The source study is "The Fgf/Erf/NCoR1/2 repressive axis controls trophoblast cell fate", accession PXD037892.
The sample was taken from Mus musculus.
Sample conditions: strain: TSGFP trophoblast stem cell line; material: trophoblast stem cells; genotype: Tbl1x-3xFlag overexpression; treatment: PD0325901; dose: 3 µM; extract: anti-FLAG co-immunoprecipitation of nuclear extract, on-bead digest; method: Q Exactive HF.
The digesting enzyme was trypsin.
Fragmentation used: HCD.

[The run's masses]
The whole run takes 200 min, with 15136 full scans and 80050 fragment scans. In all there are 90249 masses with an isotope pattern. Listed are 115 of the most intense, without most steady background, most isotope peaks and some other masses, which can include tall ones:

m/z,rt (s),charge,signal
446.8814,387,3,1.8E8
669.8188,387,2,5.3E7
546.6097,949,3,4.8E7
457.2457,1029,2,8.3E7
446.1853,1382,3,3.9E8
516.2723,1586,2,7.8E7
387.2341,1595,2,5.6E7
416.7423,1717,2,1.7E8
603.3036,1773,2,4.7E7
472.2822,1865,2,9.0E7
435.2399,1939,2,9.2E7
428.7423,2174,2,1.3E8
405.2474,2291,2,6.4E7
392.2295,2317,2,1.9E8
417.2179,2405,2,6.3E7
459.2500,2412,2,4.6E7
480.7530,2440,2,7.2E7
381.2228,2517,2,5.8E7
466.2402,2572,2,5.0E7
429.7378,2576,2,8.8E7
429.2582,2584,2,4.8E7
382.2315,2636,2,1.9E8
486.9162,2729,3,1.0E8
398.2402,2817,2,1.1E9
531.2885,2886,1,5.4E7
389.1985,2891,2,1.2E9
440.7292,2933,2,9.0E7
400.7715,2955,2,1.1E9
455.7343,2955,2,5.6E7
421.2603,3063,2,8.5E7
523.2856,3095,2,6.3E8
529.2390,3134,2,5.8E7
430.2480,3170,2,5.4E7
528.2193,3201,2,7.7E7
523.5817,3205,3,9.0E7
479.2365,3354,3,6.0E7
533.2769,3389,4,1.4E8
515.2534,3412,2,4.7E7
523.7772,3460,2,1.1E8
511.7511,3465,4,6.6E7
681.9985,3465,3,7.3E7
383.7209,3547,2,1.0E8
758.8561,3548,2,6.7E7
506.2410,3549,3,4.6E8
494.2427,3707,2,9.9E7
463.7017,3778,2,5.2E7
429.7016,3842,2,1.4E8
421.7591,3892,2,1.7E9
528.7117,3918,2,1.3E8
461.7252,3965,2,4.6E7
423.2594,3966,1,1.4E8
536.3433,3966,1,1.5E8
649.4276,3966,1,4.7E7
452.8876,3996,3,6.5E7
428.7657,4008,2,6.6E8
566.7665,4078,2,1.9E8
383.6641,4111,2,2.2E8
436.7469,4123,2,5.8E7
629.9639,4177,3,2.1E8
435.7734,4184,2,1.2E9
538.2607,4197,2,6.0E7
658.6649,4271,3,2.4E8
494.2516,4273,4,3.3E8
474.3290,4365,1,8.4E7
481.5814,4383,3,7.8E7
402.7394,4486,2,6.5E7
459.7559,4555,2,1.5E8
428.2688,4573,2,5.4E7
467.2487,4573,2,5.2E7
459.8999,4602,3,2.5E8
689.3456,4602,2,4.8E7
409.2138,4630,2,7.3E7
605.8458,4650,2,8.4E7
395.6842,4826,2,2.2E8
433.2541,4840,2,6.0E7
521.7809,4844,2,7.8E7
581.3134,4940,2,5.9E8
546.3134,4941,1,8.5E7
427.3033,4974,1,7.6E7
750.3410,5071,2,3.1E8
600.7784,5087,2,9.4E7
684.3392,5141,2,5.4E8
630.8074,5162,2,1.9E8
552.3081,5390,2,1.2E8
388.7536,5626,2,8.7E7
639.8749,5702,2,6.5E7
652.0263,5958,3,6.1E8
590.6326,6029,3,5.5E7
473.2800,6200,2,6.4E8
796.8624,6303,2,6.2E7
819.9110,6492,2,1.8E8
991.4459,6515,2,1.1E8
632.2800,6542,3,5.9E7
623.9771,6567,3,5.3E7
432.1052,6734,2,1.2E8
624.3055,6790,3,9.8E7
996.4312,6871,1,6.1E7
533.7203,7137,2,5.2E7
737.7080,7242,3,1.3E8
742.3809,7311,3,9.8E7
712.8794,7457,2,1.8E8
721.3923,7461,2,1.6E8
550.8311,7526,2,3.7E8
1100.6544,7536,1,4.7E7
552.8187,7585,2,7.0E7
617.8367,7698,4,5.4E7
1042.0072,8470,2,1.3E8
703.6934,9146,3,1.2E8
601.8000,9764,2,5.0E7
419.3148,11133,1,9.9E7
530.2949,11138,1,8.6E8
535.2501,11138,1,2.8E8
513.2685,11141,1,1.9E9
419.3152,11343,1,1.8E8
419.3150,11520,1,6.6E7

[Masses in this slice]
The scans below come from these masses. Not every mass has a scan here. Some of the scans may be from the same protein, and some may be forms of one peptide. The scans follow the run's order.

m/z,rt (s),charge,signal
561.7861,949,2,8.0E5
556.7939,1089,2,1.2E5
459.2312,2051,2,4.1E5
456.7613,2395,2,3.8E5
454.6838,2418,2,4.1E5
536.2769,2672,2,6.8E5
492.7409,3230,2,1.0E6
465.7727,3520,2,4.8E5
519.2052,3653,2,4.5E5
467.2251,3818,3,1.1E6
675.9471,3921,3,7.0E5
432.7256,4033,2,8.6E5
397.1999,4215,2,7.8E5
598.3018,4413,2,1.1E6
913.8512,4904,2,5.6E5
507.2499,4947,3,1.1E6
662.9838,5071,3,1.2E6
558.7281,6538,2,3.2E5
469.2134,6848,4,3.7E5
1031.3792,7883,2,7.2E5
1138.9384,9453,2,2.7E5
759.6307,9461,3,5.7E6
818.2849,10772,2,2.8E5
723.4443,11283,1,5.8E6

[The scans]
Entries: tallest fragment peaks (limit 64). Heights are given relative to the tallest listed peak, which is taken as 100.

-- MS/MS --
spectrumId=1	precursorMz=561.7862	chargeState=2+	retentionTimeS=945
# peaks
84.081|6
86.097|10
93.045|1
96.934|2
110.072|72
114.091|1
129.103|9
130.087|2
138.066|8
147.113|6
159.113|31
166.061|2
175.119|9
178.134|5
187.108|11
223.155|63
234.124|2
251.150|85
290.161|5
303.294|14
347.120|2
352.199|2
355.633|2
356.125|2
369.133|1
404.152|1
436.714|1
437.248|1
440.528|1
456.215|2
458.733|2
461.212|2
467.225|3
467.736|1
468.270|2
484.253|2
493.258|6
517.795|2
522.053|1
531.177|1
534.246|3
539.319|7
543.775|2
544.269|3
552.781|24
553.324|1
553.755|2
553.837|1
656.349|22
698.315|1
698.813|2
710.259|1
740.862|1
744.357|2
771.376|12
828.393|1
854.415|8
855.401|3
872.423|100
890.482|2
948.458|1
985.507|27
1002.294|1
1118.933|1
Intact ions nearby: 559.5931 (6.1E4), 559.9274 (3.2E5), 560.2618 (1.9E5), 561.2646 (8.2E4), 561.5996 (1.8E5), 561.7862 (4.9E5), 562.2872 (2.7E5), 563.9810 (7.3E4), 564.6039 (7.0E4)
Assigned peaks: Imm-L/I at 86.097, Imm-H at 110.072, y1 at 175.119, a2 at 223.155, b2 at 251.150, b3 at 352.199, y8^2+ at 436.714, b4 at 467.225, y4 at 468.270, y9-18^2+ at 484.253, y9^2+ at 493.258, p-18^2+ at 552.781, y6 at 656.349, y7 at 771.376, y8-18 at 854.415, y8-17 at 855.401, y8 at 872.423, b9 at 948.458, y9 at 985.507
Top candidate: HLTDTSHGVR
Match probability: 99%

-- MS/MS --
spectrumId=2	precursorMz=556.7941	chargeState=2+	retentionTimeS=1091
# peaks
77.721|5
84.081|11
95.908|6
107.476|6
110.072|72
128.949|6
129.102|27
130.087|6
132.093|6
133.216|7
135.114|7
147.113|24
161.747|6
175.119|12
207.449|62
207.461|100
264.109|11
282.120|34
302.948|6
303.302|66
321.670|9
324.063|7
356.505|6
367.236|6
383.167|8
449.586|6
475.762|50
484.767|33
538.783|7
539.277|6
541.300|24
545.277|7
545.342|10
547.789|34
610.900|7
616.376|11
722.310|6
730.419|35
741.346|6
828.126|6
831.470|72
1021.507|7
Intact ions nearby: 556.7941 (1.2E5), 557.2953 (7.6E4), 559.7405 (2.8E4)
Assigned peaks: Imm-H at 110.072, y1 at 175.119, b3-18 at 264.109, b3 at 282.120, b4 at 383.167, y9-18^2+ at 475.762, y9^2+ at 484.767, y5 at 545.342, p-18^2+ at 547.789, y6 at 616.376, y7 at 730.419, y8 at 831.470
Top candidate: SGHTNAVATVR
Match probability: 99%

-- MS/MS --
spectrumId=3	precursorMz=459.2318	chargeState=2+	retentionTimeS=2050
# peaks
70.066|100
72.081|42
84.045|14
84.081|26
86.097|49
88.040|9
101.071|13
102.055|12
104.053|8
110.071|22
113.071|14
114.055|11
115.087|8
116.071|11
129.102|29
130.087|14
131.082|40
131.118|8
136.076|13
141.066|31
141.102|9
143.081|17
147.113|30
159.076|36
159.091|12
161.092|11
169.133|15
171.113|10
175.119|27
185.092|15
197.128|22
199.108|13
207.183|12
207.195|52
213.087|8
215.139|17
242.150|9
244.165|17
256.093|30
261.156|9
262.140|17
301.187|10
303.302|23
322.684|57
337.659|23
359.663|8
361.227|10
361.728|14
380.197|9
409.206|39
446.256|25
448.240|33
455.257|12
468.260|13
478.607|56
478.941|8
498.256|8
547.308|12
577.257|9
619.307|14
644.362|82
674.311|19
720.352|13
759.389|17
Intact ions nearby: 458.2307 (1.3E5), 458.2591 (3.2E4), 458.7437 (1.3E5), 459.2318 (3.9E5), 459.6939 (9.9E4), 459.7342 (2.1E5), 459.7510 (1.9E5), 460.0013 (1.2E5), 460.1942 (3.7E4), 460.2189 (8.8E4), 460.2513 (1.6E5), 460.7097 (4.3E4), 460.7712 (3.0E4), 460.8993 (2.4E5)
Assigned peaks: Imm-P at 70.066, Imm-V at 72.081, Imm-K-17 at 84.081, Imm-D at 88.040, y1-18 at 129.102, y1-17 at 130.087, a2 at 131.082, b2-18 at 141.066, y1 at 147.113, b2 at 159.076, b3-18 at 256.093, y2 at 262.140, y6^2+ at 322.684, y7^2+ at 380.197, y4 at 448.240, int(PVSVD) at 498.256, y5 at 547.308, y6 at 644.362, y7 at 759.389
Top candidate: ASDPVSVDK
Match probability: 99%

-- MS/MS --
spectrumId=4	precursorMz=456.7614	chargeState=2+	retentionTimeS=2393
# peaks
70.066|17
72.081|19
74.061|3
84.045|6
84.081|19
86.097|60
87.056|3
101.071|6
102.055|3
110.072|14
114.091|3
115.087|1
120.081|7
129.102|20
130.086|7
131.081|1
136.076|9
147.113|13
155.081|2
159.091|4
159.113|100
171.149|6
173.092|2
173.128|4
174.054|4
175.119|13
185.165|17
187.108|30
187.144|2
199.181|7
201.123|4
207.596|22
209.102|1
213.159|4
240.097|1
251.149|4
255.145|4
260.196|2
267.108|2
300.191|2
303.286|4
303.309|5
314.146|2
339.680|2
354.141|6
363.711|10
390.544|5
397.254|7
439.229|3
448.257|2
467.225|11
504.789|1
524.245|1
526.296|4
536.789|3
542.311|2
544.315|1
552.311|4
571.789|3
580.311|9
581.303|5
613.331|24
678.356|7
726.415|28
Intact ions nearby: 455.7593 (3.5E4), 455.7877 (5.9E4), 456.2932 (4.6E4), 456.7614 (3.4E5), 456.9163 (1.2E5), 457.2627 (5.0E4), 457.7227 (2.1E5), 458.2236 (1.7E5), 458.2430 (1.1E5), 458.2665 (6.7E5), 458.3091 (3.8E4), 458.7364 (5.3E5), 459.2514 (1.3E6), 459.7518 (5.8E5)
Assigned peaks: Imm-V at 72.081, Imm-E-18 at 84.045, Imm-K-17 at 84.081, Imm-L/I at 86.097, Imm-E at 102.055, Imm-H at 110.072, y1-18 at 129.102, y1-17 at 130.086, y1 at 147.113, a2 at 159.113, int(IS-28) at 173.128, int(VI-28) at 185.165, b2 at 187.108, int(IS) at 201.123, int(VI) at 213.159, int(HI) at 251.149, y2 at 260.196, int(EH) at 267.108, b3 at 300.191, int(SEH) at 354.141, y6^2+ at 363.711, y3 at 397.254, int(ISEH) at 467.225, y4 at 526.296, y5 at 613.331, y6 at 726.415
Top candidate: SVISEHIK
Match probability: 99%

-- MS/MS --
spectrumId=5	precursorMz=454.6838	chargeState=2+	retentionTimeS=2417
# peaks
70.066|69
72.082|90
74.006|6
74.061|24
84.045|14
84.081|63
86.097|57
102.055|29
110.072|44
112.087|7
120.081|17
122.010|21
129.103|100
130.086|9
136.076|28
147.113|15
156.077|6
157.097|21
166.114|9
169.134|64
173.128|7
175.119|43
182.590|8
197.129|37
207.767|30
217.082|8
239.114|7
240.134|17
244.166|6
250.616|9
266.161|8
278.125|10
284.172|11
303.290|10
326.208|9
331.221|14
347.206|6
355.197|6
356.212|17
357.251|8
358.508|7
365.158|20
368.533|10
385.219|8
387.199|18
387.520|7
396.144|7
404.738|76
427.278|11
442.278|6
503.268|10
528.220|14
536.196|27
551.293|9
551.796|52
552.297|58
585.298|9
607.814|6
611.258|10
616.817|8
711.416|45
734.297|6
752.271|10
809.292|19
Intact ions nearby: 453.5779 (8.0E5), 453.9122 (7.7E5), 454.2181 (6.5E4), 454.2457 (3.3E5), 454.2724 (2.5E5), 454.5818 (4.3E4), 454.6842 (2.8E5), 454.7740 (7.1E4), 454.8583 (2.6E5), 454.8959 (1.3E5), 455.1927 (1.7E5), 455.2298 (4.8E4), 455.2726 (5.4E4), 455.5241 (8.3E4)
Assigned peaks: Imm-P at 70.066, Imm-V at 72.082, Imm-E-18 at 84.045, Imm-E at 102.055, Imm-R-17 at 112.087, a2 at 129.103, b2 at 157.097, y1 at 175.119, y3 at 387.199, y7-18^2+ at 396.144, y4 at 536.196, y6 at 752.271, y7 at 809.292
Top candidate: VGSEC(mmts)PDR
Match probability: 98%

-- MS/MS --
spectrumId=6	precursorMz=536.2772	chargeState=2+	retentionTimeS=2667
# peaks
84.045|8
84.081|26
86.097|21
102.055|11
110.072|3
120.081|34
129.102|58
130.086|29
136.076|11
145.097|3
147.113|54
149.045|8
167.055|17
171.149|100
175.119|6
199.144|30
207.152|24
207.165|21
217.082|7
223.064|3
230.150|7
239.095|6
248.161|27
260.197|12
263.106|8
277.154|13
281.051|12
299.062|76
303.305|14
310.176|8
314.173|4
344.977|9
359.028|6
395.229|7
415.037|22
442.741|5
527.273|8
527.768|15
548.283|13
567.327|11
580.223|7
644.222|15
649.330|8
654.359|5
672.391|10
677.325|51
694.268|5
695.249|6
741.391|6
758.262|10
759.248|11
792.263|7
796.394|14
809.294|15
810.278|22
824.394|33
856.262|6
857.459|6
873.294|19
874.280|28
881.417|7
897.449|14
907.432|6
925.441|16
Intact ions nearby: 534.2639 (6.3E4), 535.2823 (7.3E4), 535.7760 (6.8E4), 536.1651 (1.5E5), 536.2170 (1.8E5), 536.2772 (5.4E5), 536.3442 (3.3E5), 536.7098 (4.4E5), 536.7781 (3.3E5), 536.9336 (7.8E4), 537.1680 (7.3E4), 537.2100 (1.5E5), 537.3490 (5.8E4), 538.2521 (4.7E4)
Assigned peaks: Imm-E-18 at 84.045, Imm-K-17 at 84.081, Imm-E at 102.055, Imm-F at 120.081, y1-18 at 129.102, y1-17 at 130.086, Imm-Y at 136.076, y1 at 147.113, y2-18 at 230.150, y2 at 248.161, y3 at 395.229, p-18^2+ at 527.273, p-17^2+ at 527.768, b4 at 548.283, a5 at 649.330, b5 at 677.325, a6 at 796.394, b6 at 824.394, a7 at 897.449, b7-18 at 907.432, b7 at 925.441
Top candidate: RVYEEFTK
Match probability: 95%

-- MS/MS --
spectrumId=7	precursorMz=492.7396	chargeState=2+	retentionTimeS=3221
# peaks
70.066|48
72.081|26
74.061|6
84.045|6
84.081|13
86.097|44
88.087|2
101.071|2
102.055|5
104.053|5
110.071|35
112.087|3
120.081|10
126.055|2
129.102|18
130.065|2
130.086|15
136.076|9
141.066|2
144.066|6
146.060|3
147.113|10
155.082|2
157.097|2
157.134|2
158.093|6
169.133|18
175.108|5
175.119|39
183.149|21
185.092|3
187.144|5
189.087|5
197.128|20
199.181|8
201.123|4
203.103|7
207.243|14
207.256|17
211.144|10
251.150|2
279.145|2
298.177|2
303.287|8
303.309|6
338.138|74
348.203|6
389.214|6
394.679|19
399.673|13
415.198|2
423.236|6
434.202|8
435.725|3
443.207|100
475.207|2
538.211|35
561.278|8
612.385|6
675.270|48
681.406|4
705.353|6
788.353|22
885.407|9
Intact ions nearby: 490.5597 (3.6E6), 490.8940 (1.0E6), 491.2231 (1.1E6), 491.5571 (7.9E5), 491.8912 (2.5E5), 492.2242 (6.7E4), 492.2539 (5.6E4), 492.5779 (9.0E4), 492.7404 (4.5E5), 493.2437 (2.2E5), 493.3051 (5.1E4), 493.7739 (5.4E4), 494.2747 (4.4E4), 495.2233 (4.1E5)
Assigned peaks: Imm-P at 70.066, Imm-V at 72.081, Imm-L/I at 86.097, Imm-H at 110.071, Imm-R-17 at 112.087, y1-17 at 158.093, a2 at 169.133, y1 at 175.119, int(PL-28) at 183.149, b2 at 197.128, int(PL) at 211.144, int(LH) at 251.150, y5^2+ at 338.138, int(PLH) at 348.203, y3 at 389.214, y6^2+ at 394.679, y7-18^2+ at 434.202, y7^2+ at 443.207, y4 at 538.211, y5 at 675.270, y6 at 788.353, y7 at 885.407
Top candidate: VPLHC(mmts)VDR
Match probability: 99%

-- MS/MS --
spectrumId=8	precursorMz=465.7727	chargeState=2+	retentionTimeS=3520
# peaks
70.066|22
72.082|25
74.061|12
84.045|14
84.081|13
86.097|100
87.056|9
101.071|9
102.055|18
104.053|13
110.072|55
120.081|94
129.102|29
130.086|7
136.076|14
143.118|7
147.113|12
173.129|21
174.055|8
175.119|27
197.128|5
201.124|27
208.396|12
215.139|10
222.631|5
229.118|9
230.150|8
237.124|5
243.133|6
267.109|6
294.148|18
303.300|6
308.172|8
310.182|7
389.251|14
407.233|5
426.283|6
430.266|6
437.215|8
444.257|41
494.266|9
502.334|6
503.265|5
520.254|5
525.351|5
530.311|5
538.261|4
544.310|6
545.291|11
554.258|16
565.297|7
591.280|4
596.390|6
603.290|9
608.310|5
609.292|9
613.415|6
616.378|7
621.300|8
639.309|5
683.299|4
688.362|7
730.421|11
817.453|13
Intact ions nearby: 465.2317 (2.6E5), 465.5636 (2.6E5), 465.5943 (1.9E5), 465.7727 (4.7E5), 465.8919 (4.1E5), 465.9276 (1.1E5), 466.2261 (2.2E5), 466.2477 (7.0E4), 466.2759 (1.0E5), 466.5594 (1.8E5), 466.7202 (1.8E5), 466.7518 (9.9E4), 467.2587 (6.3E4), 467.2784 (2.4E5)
Assigned peaks: Imm-T at 74.061, Imm-L/I at 86.097, Imm-N at 87.056, a2 at 173.129, y1 at 175.119, b2 at 201.124, y3 at 389.251, y4 at 502.334, y5 at 616.378, y6 at 730.421, y7 at 817.453
Top candidate: ISNNITLR
Match probability: 99%

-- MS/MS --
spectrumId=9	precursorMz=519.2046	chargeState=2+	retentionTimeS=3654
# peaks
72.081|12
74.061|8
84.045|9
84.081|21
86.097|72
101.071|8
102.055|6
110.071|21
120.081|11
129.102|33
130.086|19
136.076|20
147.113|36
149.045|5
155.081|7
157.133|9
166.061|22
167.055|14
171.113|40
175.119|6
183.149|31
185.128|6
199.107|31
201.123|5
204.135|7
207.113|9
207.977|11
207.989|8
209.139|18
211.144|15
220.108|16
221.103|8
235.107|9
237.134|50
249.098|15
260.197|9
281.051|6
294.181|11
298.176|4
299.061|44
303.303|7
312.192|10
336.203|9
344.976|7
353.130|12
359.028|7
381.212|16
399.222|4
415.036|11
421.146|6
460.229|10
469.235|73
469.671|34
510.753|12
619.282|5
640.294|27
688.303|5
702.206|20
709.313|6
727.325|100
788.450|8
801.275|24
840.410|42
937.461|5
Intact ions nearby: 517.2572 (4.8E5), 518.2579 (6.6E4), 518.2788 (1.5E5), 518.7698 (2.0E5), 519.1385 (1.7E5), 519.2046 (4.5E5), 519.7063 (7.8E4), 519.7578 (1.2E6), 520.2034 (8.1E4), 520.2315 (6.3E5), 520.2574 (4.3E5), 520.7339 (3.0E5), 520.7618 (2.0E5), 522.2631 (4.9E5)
Assigned peaks: Imm-V at 72.081, Imm-E-18 at 84.045, Imm-K-17 at 84.081, Imm-E at 102.055, Imm-H at 110.071, y1-18 at 129.102, y1-17 at 130.086, y1 at 147.113, y2 at 204.135, a2 at 209.139, b2 at 237.134, b3 at 336.203, y3 at 353.130, y8^2+ at 469.671, y6 at 702.206, y7 at 801.275
Top candidate: VHVC(mmts)AEC(mmts)GK
Match probability: 99%
Probably co-isolated: TPLSGSDSFK/2 at m/z 519.76, with b2 at 199.107, y2 at 294.181, b3 at 312.192, y3 at 381.212, b4 at 399.222, y6 at 640.294, y7 at 727.325, y8 at 840.410, y9 at 937.461

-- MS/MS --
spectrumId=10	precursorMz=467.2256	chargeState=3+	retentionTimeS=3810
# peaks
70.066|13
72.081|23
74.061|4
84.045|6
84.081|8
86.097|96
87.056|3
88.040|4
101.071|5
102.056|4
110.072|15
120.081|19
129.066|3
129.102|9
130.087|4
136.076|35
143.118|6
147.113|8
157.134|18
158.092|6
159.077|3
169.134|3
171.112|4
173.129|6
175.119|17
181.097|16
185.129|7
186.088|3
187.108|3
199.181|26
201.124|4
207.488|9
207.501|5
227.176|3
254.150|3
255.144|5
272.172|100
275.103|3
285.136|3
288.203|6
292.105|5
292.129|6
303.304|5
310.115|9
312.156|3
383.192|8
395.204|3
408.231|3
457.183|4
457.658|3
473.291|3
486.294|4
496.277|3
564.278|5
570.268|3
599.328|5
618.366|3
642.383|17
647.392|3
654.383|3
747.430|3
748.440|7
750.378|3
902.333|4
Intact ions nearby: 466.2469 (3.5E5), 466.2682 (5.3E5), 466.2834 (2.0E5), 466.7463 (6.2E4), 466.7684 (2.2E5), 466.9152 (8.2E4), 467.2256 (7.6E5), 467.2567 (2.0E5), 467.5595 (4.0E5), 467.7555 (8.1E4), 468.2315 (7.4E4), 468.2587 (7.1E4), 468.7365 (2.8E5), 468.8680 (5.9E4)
Assigned peaks: no assignments
Top candidate: none found

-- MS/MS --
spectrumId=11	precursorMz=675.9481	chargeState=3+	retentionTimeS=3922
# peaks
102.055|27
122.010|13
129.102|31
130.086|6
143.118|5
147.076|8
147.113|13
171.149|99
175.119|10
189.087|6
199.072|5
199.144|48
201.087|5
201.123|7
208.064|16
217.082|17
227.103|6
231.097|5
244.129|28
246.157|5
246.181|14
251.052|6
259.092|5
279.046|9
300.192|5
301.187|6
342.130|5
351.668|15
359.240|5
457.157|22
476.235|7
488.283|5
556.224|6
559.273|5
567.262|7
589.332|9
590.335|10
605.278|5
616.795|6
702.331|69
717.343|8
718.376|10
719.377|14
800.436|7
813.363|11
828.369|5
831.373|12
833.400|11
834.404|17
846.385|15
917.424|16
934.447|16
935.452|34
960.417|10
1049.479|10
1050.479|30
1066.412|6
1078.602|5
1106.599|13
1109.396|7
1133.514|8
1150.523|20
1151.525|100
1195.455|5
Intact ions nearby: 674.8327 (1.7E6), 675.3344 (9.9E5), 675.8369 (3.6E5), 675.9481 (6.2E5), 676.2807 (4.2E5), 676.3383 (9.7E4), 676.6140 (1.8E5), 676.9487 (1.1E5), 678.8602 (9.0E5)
Assigned peaks: Imm-E at 102.055, y1-18 at 129.102, y1-17 at 130.086, y1 at 147.113, y2 at 246.181, b3 at 301.187, int(PED) at 342.130, y6^2+ at 351.668, int(PEDD) at 457.157, y4 at 476.235, int(PEDDV) at 556.224, b5 at 559.273, y5 at 605.278, y6 at 702.331, b7 at 717.343, y7-18 at 813.363, b8-18 at 828.369, y7 at 831.373, b8 at 846.385, b9 at 917.424, y8 at 960.417, b10 at 1066.412, b11 at 1195.455
Top candidate: AKTEESAEAC(mmts)EEPEDDVK
Match probability: 99%
Probably co-isolated: VVTDTDETELAR/2 at m/z 674.83, with y1 at 175.119, b2 at 199.144, y2 at 246.157, b3 at 300.192, y3 at 359.240, y4 at 488.283, y5 at 589.332, y6 at 718.376, y7 at 833.400, y8 at 934.447, y9 at 1049.479, y10 at 1150.523

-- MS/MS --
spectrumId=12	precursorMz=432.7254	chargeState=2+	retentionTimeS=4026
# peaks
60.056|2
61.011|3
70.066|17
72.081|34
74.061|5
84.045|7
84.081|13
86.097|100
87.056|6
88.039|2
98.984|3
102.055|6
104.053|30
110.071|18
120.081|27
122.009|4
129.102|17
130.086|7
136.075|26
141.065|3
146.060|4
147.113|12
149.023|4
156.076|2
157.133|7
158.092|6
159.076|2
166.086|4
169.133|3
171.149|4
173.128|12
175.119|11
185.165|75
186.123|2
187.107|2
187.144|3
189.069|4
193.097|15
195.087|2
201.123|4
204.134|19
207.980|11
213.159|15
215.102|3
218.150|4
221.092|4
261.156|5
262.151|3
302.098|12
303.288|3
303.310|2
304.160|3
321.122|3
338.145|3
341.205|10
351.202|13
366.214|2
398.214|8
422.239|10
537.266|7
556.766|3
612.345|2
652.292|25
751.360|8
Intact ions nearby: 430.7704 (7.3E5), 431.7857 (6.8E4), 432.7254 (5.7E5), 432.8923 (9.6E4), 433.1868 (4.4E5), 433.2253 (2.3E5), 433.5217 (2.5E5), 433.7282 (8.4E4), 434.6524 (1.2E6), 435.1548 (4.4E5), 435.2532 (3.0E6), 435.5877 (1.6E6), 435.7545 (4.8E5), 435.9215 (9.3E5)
Assigned peaks: Imm-V at 72.081, Imm-K-17 at 84.081, Imm-L/I at 86.097, Imm-D at 88.039, Imm-F at 120.081, y1-18 at 129.102, y1-17 at 130.086, y1 at 147.113, a2 at 185.165, y2-18 at 186.123, y2-17 at 187.107, y2 at 204.134, b2 at 213.159, int(VD) at 215.102, int(DDA) at 302.098, y3 at 351.202, y4 at 422.239, y5 at 537.266, y6 at 652.292, y7 at 751.360
Top candidate: LVDDAFGK
Match probability: 99%

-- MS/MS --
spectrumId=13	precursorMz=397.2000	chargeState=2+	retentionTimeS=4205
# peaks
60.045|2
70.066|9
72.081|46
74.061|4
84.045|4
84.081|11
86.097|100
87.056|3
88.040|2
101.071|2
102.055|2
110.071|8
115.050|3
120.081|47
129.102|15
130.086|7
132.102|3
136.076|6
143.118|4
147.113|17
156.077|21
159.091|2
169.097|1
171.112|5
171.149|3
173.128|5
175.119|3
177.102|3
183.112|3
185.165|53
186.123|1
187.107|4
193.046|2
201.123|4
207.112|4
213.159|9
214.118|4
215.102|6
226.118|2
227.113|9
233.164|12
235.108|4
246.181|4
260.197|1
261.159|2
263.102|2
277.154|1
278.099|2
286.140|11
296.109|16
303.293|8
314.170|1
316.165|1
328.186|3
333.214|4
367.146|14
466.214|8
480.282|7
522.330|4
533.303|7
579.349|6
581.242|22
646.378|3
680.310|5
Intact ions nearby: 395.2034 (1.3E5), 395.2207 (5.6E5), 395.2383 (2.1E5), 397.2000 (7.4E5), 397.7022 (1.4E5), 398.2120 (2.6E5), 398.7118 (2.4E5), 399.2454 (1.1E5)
Assigned peaks: Imm-V at 72.081, Imm-K-17 at 84.081, Imm-L/I at 86.097, Imm-D at 88.040, y1-18 at 129.102, y1-17 at 130.086, int(VA-28) at 143.118, y1 at 147.113, int(VA) at 171.112, a2 at 185.165, int(VD-28) at 187.107, b2 at 213.159, int(VD) at 215.102, y2-18 at 278.099, int(DVA) at 286.140, y2 at 296.109, int(VDV) at 314.170, b3 at 328.186, y3 at 367.146, y4 at 466.214, b5-18 at 480.282, y5 at 581.242, y6 at 680.310
Top candidate: LVDVAC(mmts)K
Match probability: 99%

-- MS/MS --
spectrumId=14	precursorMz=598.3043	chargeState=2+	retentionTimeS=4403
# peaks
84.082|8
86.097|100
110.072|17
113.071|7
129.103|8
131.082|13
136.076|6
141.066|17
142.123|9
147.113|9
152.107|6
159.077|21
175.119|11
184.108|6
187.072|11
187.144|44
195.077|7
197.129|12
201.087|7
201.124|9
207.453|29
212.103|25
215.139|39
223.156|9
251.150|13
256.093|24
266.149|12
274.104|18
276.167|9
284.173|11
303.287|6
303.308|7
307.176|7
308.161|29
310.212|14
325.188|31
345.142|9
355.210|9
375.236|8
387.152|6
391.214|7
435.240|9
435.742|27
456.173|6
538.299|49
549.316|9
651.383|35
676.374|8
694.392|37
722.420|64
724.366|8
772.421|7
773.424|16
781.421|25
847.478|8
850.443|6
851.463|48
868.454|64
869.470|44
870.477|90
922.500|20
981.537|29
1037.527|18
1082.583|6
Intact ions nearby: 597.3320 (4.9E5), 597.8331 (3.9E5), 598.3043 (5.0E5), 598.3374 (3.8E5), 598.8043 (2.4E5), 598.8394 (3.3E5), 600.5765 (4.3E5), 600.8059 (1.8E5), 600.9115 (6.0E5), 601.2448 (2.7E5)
Assigned peaks: Imm-L/I at 86.097, a2 at 131.082, Imm-Y at 136.076, b2-18 at 141.066, b2 at 159.077, y1 at 175.119, b3-18 at 256.093, b3 at 274.104, y2 at 276.167, b4 at 345.142, y3 at 375.236, int(DAEA) at 387.152, b5-18 at 456.173, y4 at 538.299, y5 at 651.383, y6 at 722.420, y7 at 851.463, y8 at 922.500, y9 at 1037.527
Top candidate: GTDAEAIYVTR
Match probability: 99%

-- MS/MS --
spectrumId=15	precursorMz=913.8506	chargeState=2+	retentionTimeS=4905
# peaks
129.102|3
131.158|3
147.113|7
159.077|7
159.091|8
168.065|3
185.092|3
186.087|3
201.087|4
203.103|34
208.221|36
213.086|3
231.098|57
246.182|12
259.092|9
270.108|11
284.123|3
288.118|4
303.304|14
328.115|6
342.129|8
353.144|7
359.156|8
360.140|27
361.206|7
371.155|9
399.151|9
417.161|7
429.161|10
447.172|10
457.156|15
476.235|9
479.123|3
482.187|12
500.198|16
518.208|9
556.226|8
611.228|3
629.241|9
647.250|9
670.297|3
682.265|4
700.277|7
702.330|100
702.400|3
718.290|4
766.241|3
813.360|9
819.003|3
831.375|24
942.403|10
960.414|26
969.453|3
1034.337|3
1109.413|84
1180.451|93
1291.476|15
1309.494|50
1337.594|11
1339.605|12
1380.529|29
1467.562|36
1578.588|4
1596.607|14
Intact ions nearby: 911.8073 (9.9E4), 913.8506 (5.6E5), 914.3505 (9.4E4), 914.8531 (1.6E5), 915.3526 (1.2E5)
Relative to scan 11, this peptide measures about 199.14 Da lighter. Recurring here: scan 11's y1, y2, y4, y6, y7 and y8. Shifted by that mass: that scan's b5 to 360.140 (b3 here), b7 to 518.208 (b5 here), b8 to 647.250 (b6 here), b9 to 718.290 (b7 here).
Assigned peaks: y1-18 at 129.102, y1 at 147.113, int(SA) at 159.077, int(AE) at 201.087, a2 at 203.103, b2-18 at 213.086, b2 at 231.098, y2 at 246.182, int(EE) at 259.092, int(ESA-18) at 270.108, int(ESA) at 288.118, b3-18 at 342.129, int(SAEA) at 359.156, b3 at 360.140, y3 at 361.206, int(EESA) at 417.161, b4-18 at 429.161, b4 at 447.172, int(PEDD) at 457.156, y4 at 476.235, int(EAC(mmts)E) at 479.123, b5-18 at 500.198, b5 at 518.208, int(PEDDV) at 556.226, b6-18 at 629.241, b6 at 647.250, b7-18 at 700.277, y6 at 702.330, b7 at 718.290, y7-18 at 813.360, y7 at 831.375, y8-18 at 942.403, y8 at 960.414, y9 at 1109.413, y10 at 1180.451, y11-18 at 1291.476, y11 at 1309.494, y12 at 1380.529, y13 at 1467.562, y14-18 at 1578.588, y14 at 1596.607
Top candidate: TEESAEAC(mmts)EEPEDDVK
Match probability: 99%

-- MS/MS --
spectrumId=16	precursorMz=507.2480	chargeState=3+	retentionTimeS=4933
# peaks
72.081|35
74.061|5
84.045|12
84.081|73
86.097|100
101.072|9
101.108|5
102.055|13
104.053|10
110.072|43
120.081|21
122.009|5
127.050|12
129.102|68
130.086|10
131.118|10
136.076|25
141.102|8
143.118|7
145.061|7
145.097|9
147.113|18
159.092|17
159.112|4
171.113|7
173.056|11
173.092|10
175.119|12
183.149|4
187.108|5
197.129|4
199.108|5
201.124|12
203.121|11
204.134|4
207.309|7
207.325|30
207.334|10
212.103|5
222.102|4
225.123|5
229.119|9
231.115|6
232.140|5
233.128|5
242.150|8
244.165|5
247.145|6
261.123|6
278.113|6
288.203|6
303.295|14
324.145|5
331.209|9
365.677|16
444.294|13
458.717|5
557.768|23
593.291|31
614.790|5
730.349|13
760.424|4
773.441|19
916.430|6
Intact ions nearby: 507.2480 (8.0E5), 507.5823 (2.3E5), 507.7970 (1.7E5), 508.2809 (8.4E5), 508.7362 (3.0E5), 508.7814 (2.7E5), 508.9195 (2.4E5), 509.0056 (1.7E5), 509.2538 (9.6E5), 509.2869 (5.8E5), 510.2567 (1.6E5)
Assigned peaks: Imm-V at 72.081, Imm-T at 74.061, Imm-K-17 at 84.081, Imm-L/I at 86.097, a1 at 101.108, Imm-H at 110.072, Imm-Y at 136.076, Imm-W at 159.092, int(PT-28) at 171.113, y1 at 175.119, int(PT) at 199.108, int(NP) at 212.103, y2 at 232.140, int(YN) at 278.113, int(WH) at 324.145, y3 at 331.209, y6^2+ at 365.677, y4 at 444.294, y7^2+ at 458.717, y9^2+ at 557.768, y5 at 593.291, y10^2+ at 614.790, y6 at 730.349, y7 at 916.430
Top candidate: KYNPTWHC(mmts)IVGR
Match probability: 99%

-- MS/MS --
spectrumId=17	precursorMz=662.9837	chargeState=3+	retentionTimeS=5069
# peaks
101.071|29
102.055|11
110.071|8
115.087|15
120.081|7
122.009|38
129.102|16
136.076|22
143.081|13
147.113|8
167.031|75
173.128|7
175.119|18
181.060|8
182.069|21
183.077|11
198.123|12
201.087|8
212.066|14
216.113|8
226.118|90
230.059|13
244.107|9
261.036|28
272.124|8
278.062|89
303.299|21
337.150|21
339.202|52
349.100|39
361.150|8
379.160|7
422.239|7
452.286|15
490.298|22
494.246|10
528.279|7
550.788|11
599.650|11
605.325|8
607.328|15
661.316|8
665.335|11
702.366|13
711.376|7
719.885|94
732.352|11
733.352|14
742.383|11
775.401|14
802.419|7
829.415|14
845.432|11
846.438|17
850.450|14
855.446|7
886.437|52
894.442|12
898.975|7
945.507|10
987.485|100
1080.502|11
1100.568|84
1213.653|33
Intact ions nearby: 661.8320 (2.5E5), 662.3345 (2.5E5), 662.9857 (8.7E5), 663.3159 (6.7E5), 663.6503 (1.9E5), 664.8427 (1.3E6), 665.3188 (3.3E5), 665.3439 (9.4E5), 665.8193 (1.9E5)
Assigned peaks: Imm-Q at 101.071, Imm-E at 102.055, Imm-H at 110.071, int(AA-28) at 115.087, a1 at 122.009, int(AA) at 143.081, y1 at 175.119, int(AE-18) at 183.077, int(PQ-28) at 198.123, int(AE) at 201.087, int(PQ) at 226.118, b2-17 at 261.036, int(AAE) at 272.124, b2 at 278.062, int(PQI) at 339.202, b3 at 349.100, int(PQII) at 452.286, y4 at 490.298, y9^2+ at 494.246, y10^2+ at 550.788, y5 at 605.325, y11^2+ at 607.328, y13-17^2+ at 711.376, y13^2+ at 719.885, y6 at 742.383, y14-18^2+ at 775.401, y7 at 829.415, y16-18^2+ at 846.438, y16^2+ at 855.446, y8 at 886.437, y9 at 987.485, y10 at 1100.568, y11 at 1213.653
Top candidate: C(mmts)QAAEPQIITGSHDTTIR
Match probability: 99%

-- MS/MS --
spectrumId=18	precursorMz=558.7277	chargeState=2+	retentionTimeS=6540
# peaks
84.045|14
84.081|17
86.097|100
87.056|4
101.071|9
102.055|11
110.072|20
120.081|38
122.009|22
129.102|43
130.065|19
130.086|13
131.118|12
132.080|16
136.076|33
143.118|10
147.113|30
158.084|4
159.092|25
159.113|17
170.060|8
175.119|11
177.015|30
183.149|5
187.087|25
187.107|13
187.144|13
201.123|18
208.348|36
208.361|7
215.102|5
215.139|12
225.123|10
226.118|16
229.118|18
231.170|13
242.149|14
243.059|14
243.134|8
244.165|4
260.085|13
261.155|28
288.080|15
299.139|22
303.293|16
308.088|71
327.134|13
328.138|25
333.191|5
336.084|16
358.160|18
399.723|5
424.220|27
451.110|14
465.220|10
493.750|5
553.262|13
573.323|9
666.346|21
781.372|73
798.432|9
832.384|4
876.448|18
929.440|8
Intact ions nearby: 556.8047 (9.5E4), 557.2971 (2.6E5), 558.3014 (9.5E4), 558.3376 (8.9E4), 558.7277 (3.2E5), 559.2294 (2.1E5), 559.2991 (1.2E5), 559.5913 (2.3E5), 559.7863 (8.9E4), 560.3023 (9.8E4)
Assigned peaks: Imm-E-18 at 84.045, Imm-K-17 at 84.081, Imm-L/I at 86.097, Imm-N at 87.056, Imm-E at 102.055, a1 at 122.009, y1-18 at 129.102, y1-17 at 130.086, Imm-Y at 136.076, y1 at 147.113, Imm-W at 159.092, int(DL-28) at 201.123, int(LE-28) at 215.139, int(LE-18) at 225.123, int(DL) at 229.118, int(LE) at 243.134, y2 at 261.155, a2 at 308.088, b2 at 336.084, int(DLE) at 358.160, y3 at 424.220, b3 at 451.110, y4 at 553.262, y5 at 666.346, y6 at 781.372
Top candidate: C(mmts)WDLEYNK
Match probability: 99%

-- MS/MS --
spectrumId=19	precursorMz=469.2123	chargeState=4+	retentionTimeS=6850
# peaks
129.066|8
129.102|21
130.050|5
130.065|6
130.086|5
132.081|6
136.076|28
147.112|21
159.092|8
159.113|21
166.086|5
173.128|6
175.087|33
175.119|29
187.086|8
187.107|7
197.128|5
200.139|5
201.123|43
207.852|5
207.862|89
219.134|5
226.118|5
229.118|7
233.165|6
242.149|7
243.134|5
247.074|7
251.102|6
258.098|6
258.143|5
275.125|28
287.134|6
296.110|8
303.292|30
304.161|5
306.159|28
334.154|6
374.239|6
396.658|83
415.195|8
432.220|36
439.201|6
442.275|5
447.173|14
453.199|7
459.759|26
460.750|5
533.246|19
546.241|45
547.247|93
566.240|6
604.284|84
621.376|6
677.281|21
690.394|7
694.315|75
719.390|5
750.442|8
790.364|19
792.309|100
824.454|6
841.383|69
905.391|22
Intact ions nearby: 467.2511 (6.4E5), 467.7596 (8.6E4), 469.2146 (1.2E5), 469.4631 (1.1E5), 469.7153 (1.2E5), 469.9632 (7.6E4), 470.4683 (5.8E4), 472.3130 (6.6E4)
Assigned peaks: y1 at 175.119, int(DL-28) at 201.123, int(DL) at 229.118, int(LQ) at 242.149, int(MD) at 247.074, b2 at 275.125, y2-17 at 287.134, y2 at 304.161, b7^2+ at 396.658, y3-17 at 415.195, y3 at 432.220, b4 at 447.173, b8^2+ at 453.199, b5 at 546.241, y4 at 547.247, b6 at 677.281, y5 at 694.315, b7 at 792.309, y6 at 841.383, b8 at 905.391
Top candidate: HHGDVMDLQFFDQER
Match probability: 99%

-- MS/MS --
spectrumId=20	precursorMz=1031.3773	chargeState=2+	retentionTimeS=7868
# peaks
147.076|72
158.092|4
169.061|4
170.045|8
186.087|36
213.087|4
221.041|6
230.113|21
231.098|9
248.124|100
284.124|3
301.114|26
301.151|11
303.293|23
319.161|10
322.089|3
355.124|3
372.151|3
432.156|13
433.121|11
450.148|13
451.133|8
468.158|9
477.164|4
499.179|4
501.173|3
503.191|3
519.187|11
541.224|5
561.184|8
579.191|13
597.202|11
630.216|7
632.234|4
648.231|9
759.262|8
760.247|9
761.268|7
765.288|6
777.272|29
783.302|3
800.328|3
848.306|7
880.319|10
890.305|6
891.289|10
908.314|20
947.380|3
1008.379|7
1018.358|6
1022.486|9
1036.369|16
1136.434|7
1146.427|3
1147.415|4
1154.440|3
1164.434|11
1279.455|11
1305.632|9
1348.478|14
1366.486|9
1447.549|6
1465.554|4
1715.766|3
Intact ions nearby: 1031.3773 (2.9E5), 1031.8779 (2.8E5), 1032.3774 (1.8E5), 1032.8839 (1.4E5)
Assigned peaks: y1 at 147.076, a2 at 158.092, b2-17 at 169.061, b2 at 186.087, int(C(mmts)A) at 221.041, y2-18 at 230.113, y2-17 at 231.098, y2 at 248.124, b3 at 301.114, y3-18 at 301.151, y3 at 319.161, int(C(mmts)AT) at 322.089, int(QQD) at 372.151, b4 at 432.156, y4-18 at 450.148, y4-17 at 451.133, y4 at 468.158, int(MSEE) at 477.164, b5-18 at 501.173, int(MQQD) at 503.191, b5 at 519.187, y5-18 at 579.191, y5 at 597.202, b6-18 at 630.216, b6 at 648.231, b7-18 at 759.262, b7-17 at 760.247, y7-18 at 765.288, b7 at 777.272, y7 at 783.302, y8-18 at 880.319, b8-18 at 890.305, b8-17 at 891.289, b8 at 908.314, y9-18 at 1008.379, b9-18 at 1018.358, b9 at 1036.369, y10-18 at 1136.434, b10-18 at 1146.427, y10 at 1154.440, b10 at 1164.434, b11 at 1279.455, b12-18 at 1348.478, b12 at 1366.486, b13-18 at 1447.549, b13 at 1465.554
Top candidate: NADMSEEMQQDSVEC(mmts)ATQ
Match probability: 99%

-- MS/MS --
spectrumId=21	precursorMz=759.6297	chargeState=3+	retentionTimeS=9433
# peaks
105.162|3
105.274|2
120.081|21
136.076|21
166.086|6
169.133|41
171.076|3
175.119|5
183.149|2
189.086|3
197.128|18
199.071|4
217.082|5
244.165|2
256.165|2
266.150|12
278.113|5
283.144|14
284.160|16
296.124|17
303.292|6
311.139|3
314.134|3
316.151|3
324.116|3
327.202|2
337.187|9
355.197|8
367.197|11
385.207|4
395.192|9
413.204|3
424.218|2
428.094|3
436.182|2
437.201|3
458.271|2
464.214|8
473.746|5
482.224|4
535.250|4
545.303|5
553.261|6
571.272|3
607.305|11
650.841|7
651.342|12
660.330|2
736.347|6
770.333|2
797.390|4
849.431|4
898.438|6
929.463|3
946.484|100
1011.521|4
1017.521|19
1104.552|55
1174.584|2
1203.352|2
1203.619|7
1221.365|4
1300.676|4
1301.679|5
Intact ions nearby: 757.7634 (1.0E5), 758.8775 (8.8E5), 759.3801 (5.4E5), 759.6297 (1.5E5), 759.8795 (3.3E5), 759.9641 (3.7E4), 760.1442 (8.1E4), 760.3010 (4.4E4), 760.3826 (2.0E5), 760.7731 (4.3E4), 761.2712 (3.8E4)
Assigned peaks: Imm-F at 120.081, Imm-Y at 136.076, y1 at 175.119, a2 at 283.144, b2 at 311.139, y4 at 458.271, y5 at 545.303, y6 at 660.330, y13^2+ at 770.333, y7 at 797.390, y8 at 898.438, y9 at 1011.521, y10 at 1174.584
Top candidate: FYC(mmts)DYC(mmts)DTYLTHDSPSVR
Match probability: 99%

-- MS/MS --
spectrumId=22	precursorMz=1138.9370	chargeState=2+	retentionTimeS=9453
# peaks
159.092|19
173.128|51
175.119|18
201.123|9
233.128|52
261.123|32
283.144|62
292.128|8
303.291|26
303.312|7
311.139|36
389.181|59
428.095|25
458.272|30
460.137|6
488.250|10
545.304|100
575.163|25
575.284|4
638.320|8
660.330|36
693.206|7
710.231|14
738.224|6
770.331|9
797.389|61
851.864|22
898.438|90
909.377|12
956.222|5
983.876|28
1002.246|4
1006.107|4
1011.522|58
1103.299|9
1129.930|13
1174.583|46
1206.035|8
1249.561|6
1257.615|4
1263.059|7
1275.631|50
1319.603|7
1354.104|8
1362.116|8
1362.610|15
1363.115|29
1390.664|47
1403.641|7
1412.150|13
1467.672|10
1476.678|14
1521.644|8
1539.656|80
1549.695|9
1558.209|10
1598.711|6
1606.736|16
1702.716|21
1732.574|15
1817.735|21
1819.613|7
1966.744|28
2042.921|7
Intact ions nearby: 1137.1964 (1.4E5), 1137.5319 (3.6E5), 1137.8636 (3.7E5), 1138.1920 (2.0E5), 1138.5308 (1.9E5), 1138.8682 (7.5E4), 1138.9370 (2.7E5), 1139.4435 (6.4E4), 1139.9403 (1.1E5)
Same neutral mass as scan 21, in a different charge state and at about the same time. The peaks in common include that scan's y4, y5, y6, y7, y8, y9, y10 and y13^2+.
Assigned peaks: y1 at 175.119, a2 at 283.144, b2 at 311.139, int(YC(mmts)D) at 428.095, y4 at 458.272, b3 at 460.137, y5 at 545.304, b4 at 575.163, y11^2+ at 638.320, y6 at 660.330, a5 at 710.231, b5 at 738.224, y13^2+ at 770.331, y7 at 797.389, y14^2+ at 851.864, y8 at 898.438, y15^2+ at 909.377, y16^2+ at 983.876, b7 at 1002.246, y9 at 1011.522, b8 at 1103.299, p-18^2+ at 1129.930, y10 at 1174.583, y11-18 at 1257.615, y11 at 1275.631, y12 at 1390.664, y13-18 at 1521.644, y13 at 1539.656, y14 at 1702.716, b13 at 1732.574, y15 at 1817.735, b14 at 1819.613, y16 at 1966.744
Top candidate: FYC(mmts)DYC(mmts)DTYLTHDSPSVR
Match probability: 99%

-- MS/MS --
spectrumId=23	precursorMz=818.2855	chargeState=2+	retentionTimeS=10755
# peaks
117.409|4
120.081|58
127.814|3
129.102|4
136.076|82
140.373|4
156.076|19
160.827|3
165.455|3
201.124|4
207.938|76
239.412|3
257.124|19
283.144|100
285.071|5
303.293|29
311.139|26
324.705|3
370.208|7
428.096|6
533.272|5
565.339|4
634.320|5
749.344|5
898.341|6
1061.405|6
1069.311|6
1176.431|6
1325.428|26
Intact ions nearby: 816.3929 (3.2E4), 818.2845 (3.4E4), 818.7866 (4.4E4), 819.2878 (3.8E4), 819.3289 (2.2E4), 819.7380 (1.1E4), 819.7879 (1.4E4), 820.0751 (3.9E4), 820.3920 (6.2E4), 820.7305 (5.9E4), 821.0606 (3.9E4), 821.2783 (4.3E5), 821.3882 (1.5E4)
Compared with scan 22, this peptide measures about 641.30 Da lighter. Shared peaks include scan 22's b2. Moved by the same mass: that scan's y10 to 533.272 (y4 here), y11 to 634.320 (y5 here), y12 to 749.344 (y6 here), y13 to 898.341 (y7 here), y14 to 1061.405 (y8 here).
Assigned peaks: Imm-F at 120.081, Imm-Y at 136.076, y1 at 156.076, y2 at 257.124, a2 at 283.144, b2 at 311.139, y3 at 370.208, int(YC(mmts)D) at 428.096, y4 at 533.272, y5 at 634.320, y6 at 749.344, y7 at 898.341, y8 at 1061.405, y9 at 1176.431, y10 at 1325.428
Top candidate: FYC(mmts)DYC(mmts)DTYLTH
Match probability: 99%

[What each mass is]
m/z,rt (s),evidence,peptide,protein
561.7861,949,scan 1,HLTDTSHGVR,Ints4
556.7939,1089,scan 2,SGHTNAVATVR,Plrg1
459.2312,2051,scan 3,ASDPVSVDK,Adnp2
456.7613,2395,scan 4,SVISEHIK,Adnp2
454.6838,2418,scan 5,VGSEC(mmts)PDR,Pabpc4
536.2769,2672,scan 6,RVYEEFTK,Ints4
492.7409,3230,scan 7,VPLHC(mmts)VDR,Nup43
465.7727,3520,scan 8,ISNNITLR,Ints4
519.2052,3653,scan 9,VHVC(mmts)AEC(mmts)GK,Yy1 (or a close relative)
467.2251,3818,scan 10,unlabelled,-
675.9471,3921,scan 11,AKTEESAEAC(mmts)EEPEDDVK,Ddx18
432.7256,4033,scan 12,LVDDAFGK,Ints4
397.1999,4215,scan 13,LVDVAC(mmts)K,Ints4 (or a close relative)
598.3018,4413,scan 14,GTDAEAIYVTR,Nup43
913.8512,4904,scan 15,TEESAEAC(mmts)EEPEDDVK,Ddx18
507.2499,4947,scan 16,KYNPTWHC(mmts)IVGR,Dynll1 (or a close relative)
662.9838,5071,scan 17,C(mmts)QAAEPQIITGSHDTTIR,Plrg1
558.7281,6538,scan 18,C(mmts)WDLEYNK,Plrg1
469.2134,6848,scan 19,HHGDVMDLQFFDQER,Nup43
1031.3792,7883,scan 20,NADMSEEMQQDSVEC(mmts)ATQ,Dynll1
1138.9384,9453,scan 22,FYC(mmts)DYC(mmts)DTYLTHDSPSVR,Snrpc
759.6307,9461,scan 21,FYC(mmts)DYC(mmts)DTYLTHDSPSVR,Snrpc
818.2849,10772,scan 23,FYC(mmts)DYC(mmts)DTYLTH,Snrpc
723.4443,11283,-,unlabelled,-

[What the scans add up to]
- Scans 1, 6, 8, 12 and 13: 5 peptides of Integrator complex subunit 4 (Ints4, Q8CIM8). These scans cover residues 8-15, 152-168, 280-287 and 439-446 of its 964 residues. 1 of the peptides could also come from a close relative.
- Scans 2, 17 and 18: 3 peptides of Pleiotropic regulator 1 (Plrg1, Q922V4). These scans cover residues 271-278 and 326-354 of its 513 residues.
- Scans 3 and 4: 2 peptides of Activity-dependent neuroprotector homeobox protein 2 (Adnp2, Q8CHC8). These scans cover residues 200-208 and 249-256 of its 1165 residues.
- Scans 7, 14 and 19: 3 peptides of Nucleoporin Nup43 (Nup43, P59235). These scans cover residues 73-87, 218-225 and 366-376 of its 380 residues.
- Scans 11 and 15: 2 peptides of ATP-dependent RNA helicase DDX18 (Ddx18, Q8K363). These scans cover residues 129-146 of its 660 residues.
- Scans 16 and 20: 2 peptides of Dynein light chain 1, cytoplasmic (Dynll1, P63168). These scans cover residues 10-27 and 49-60 of its 89 residues. 1 of the peptides could also come from a close relative.
- Scans 21, 22 and 23: 2 peptides of U1 small nuclear ribonucleoprotein C (Snrpc, Q62241). These scans cover residues 4-21 of its 159 residues.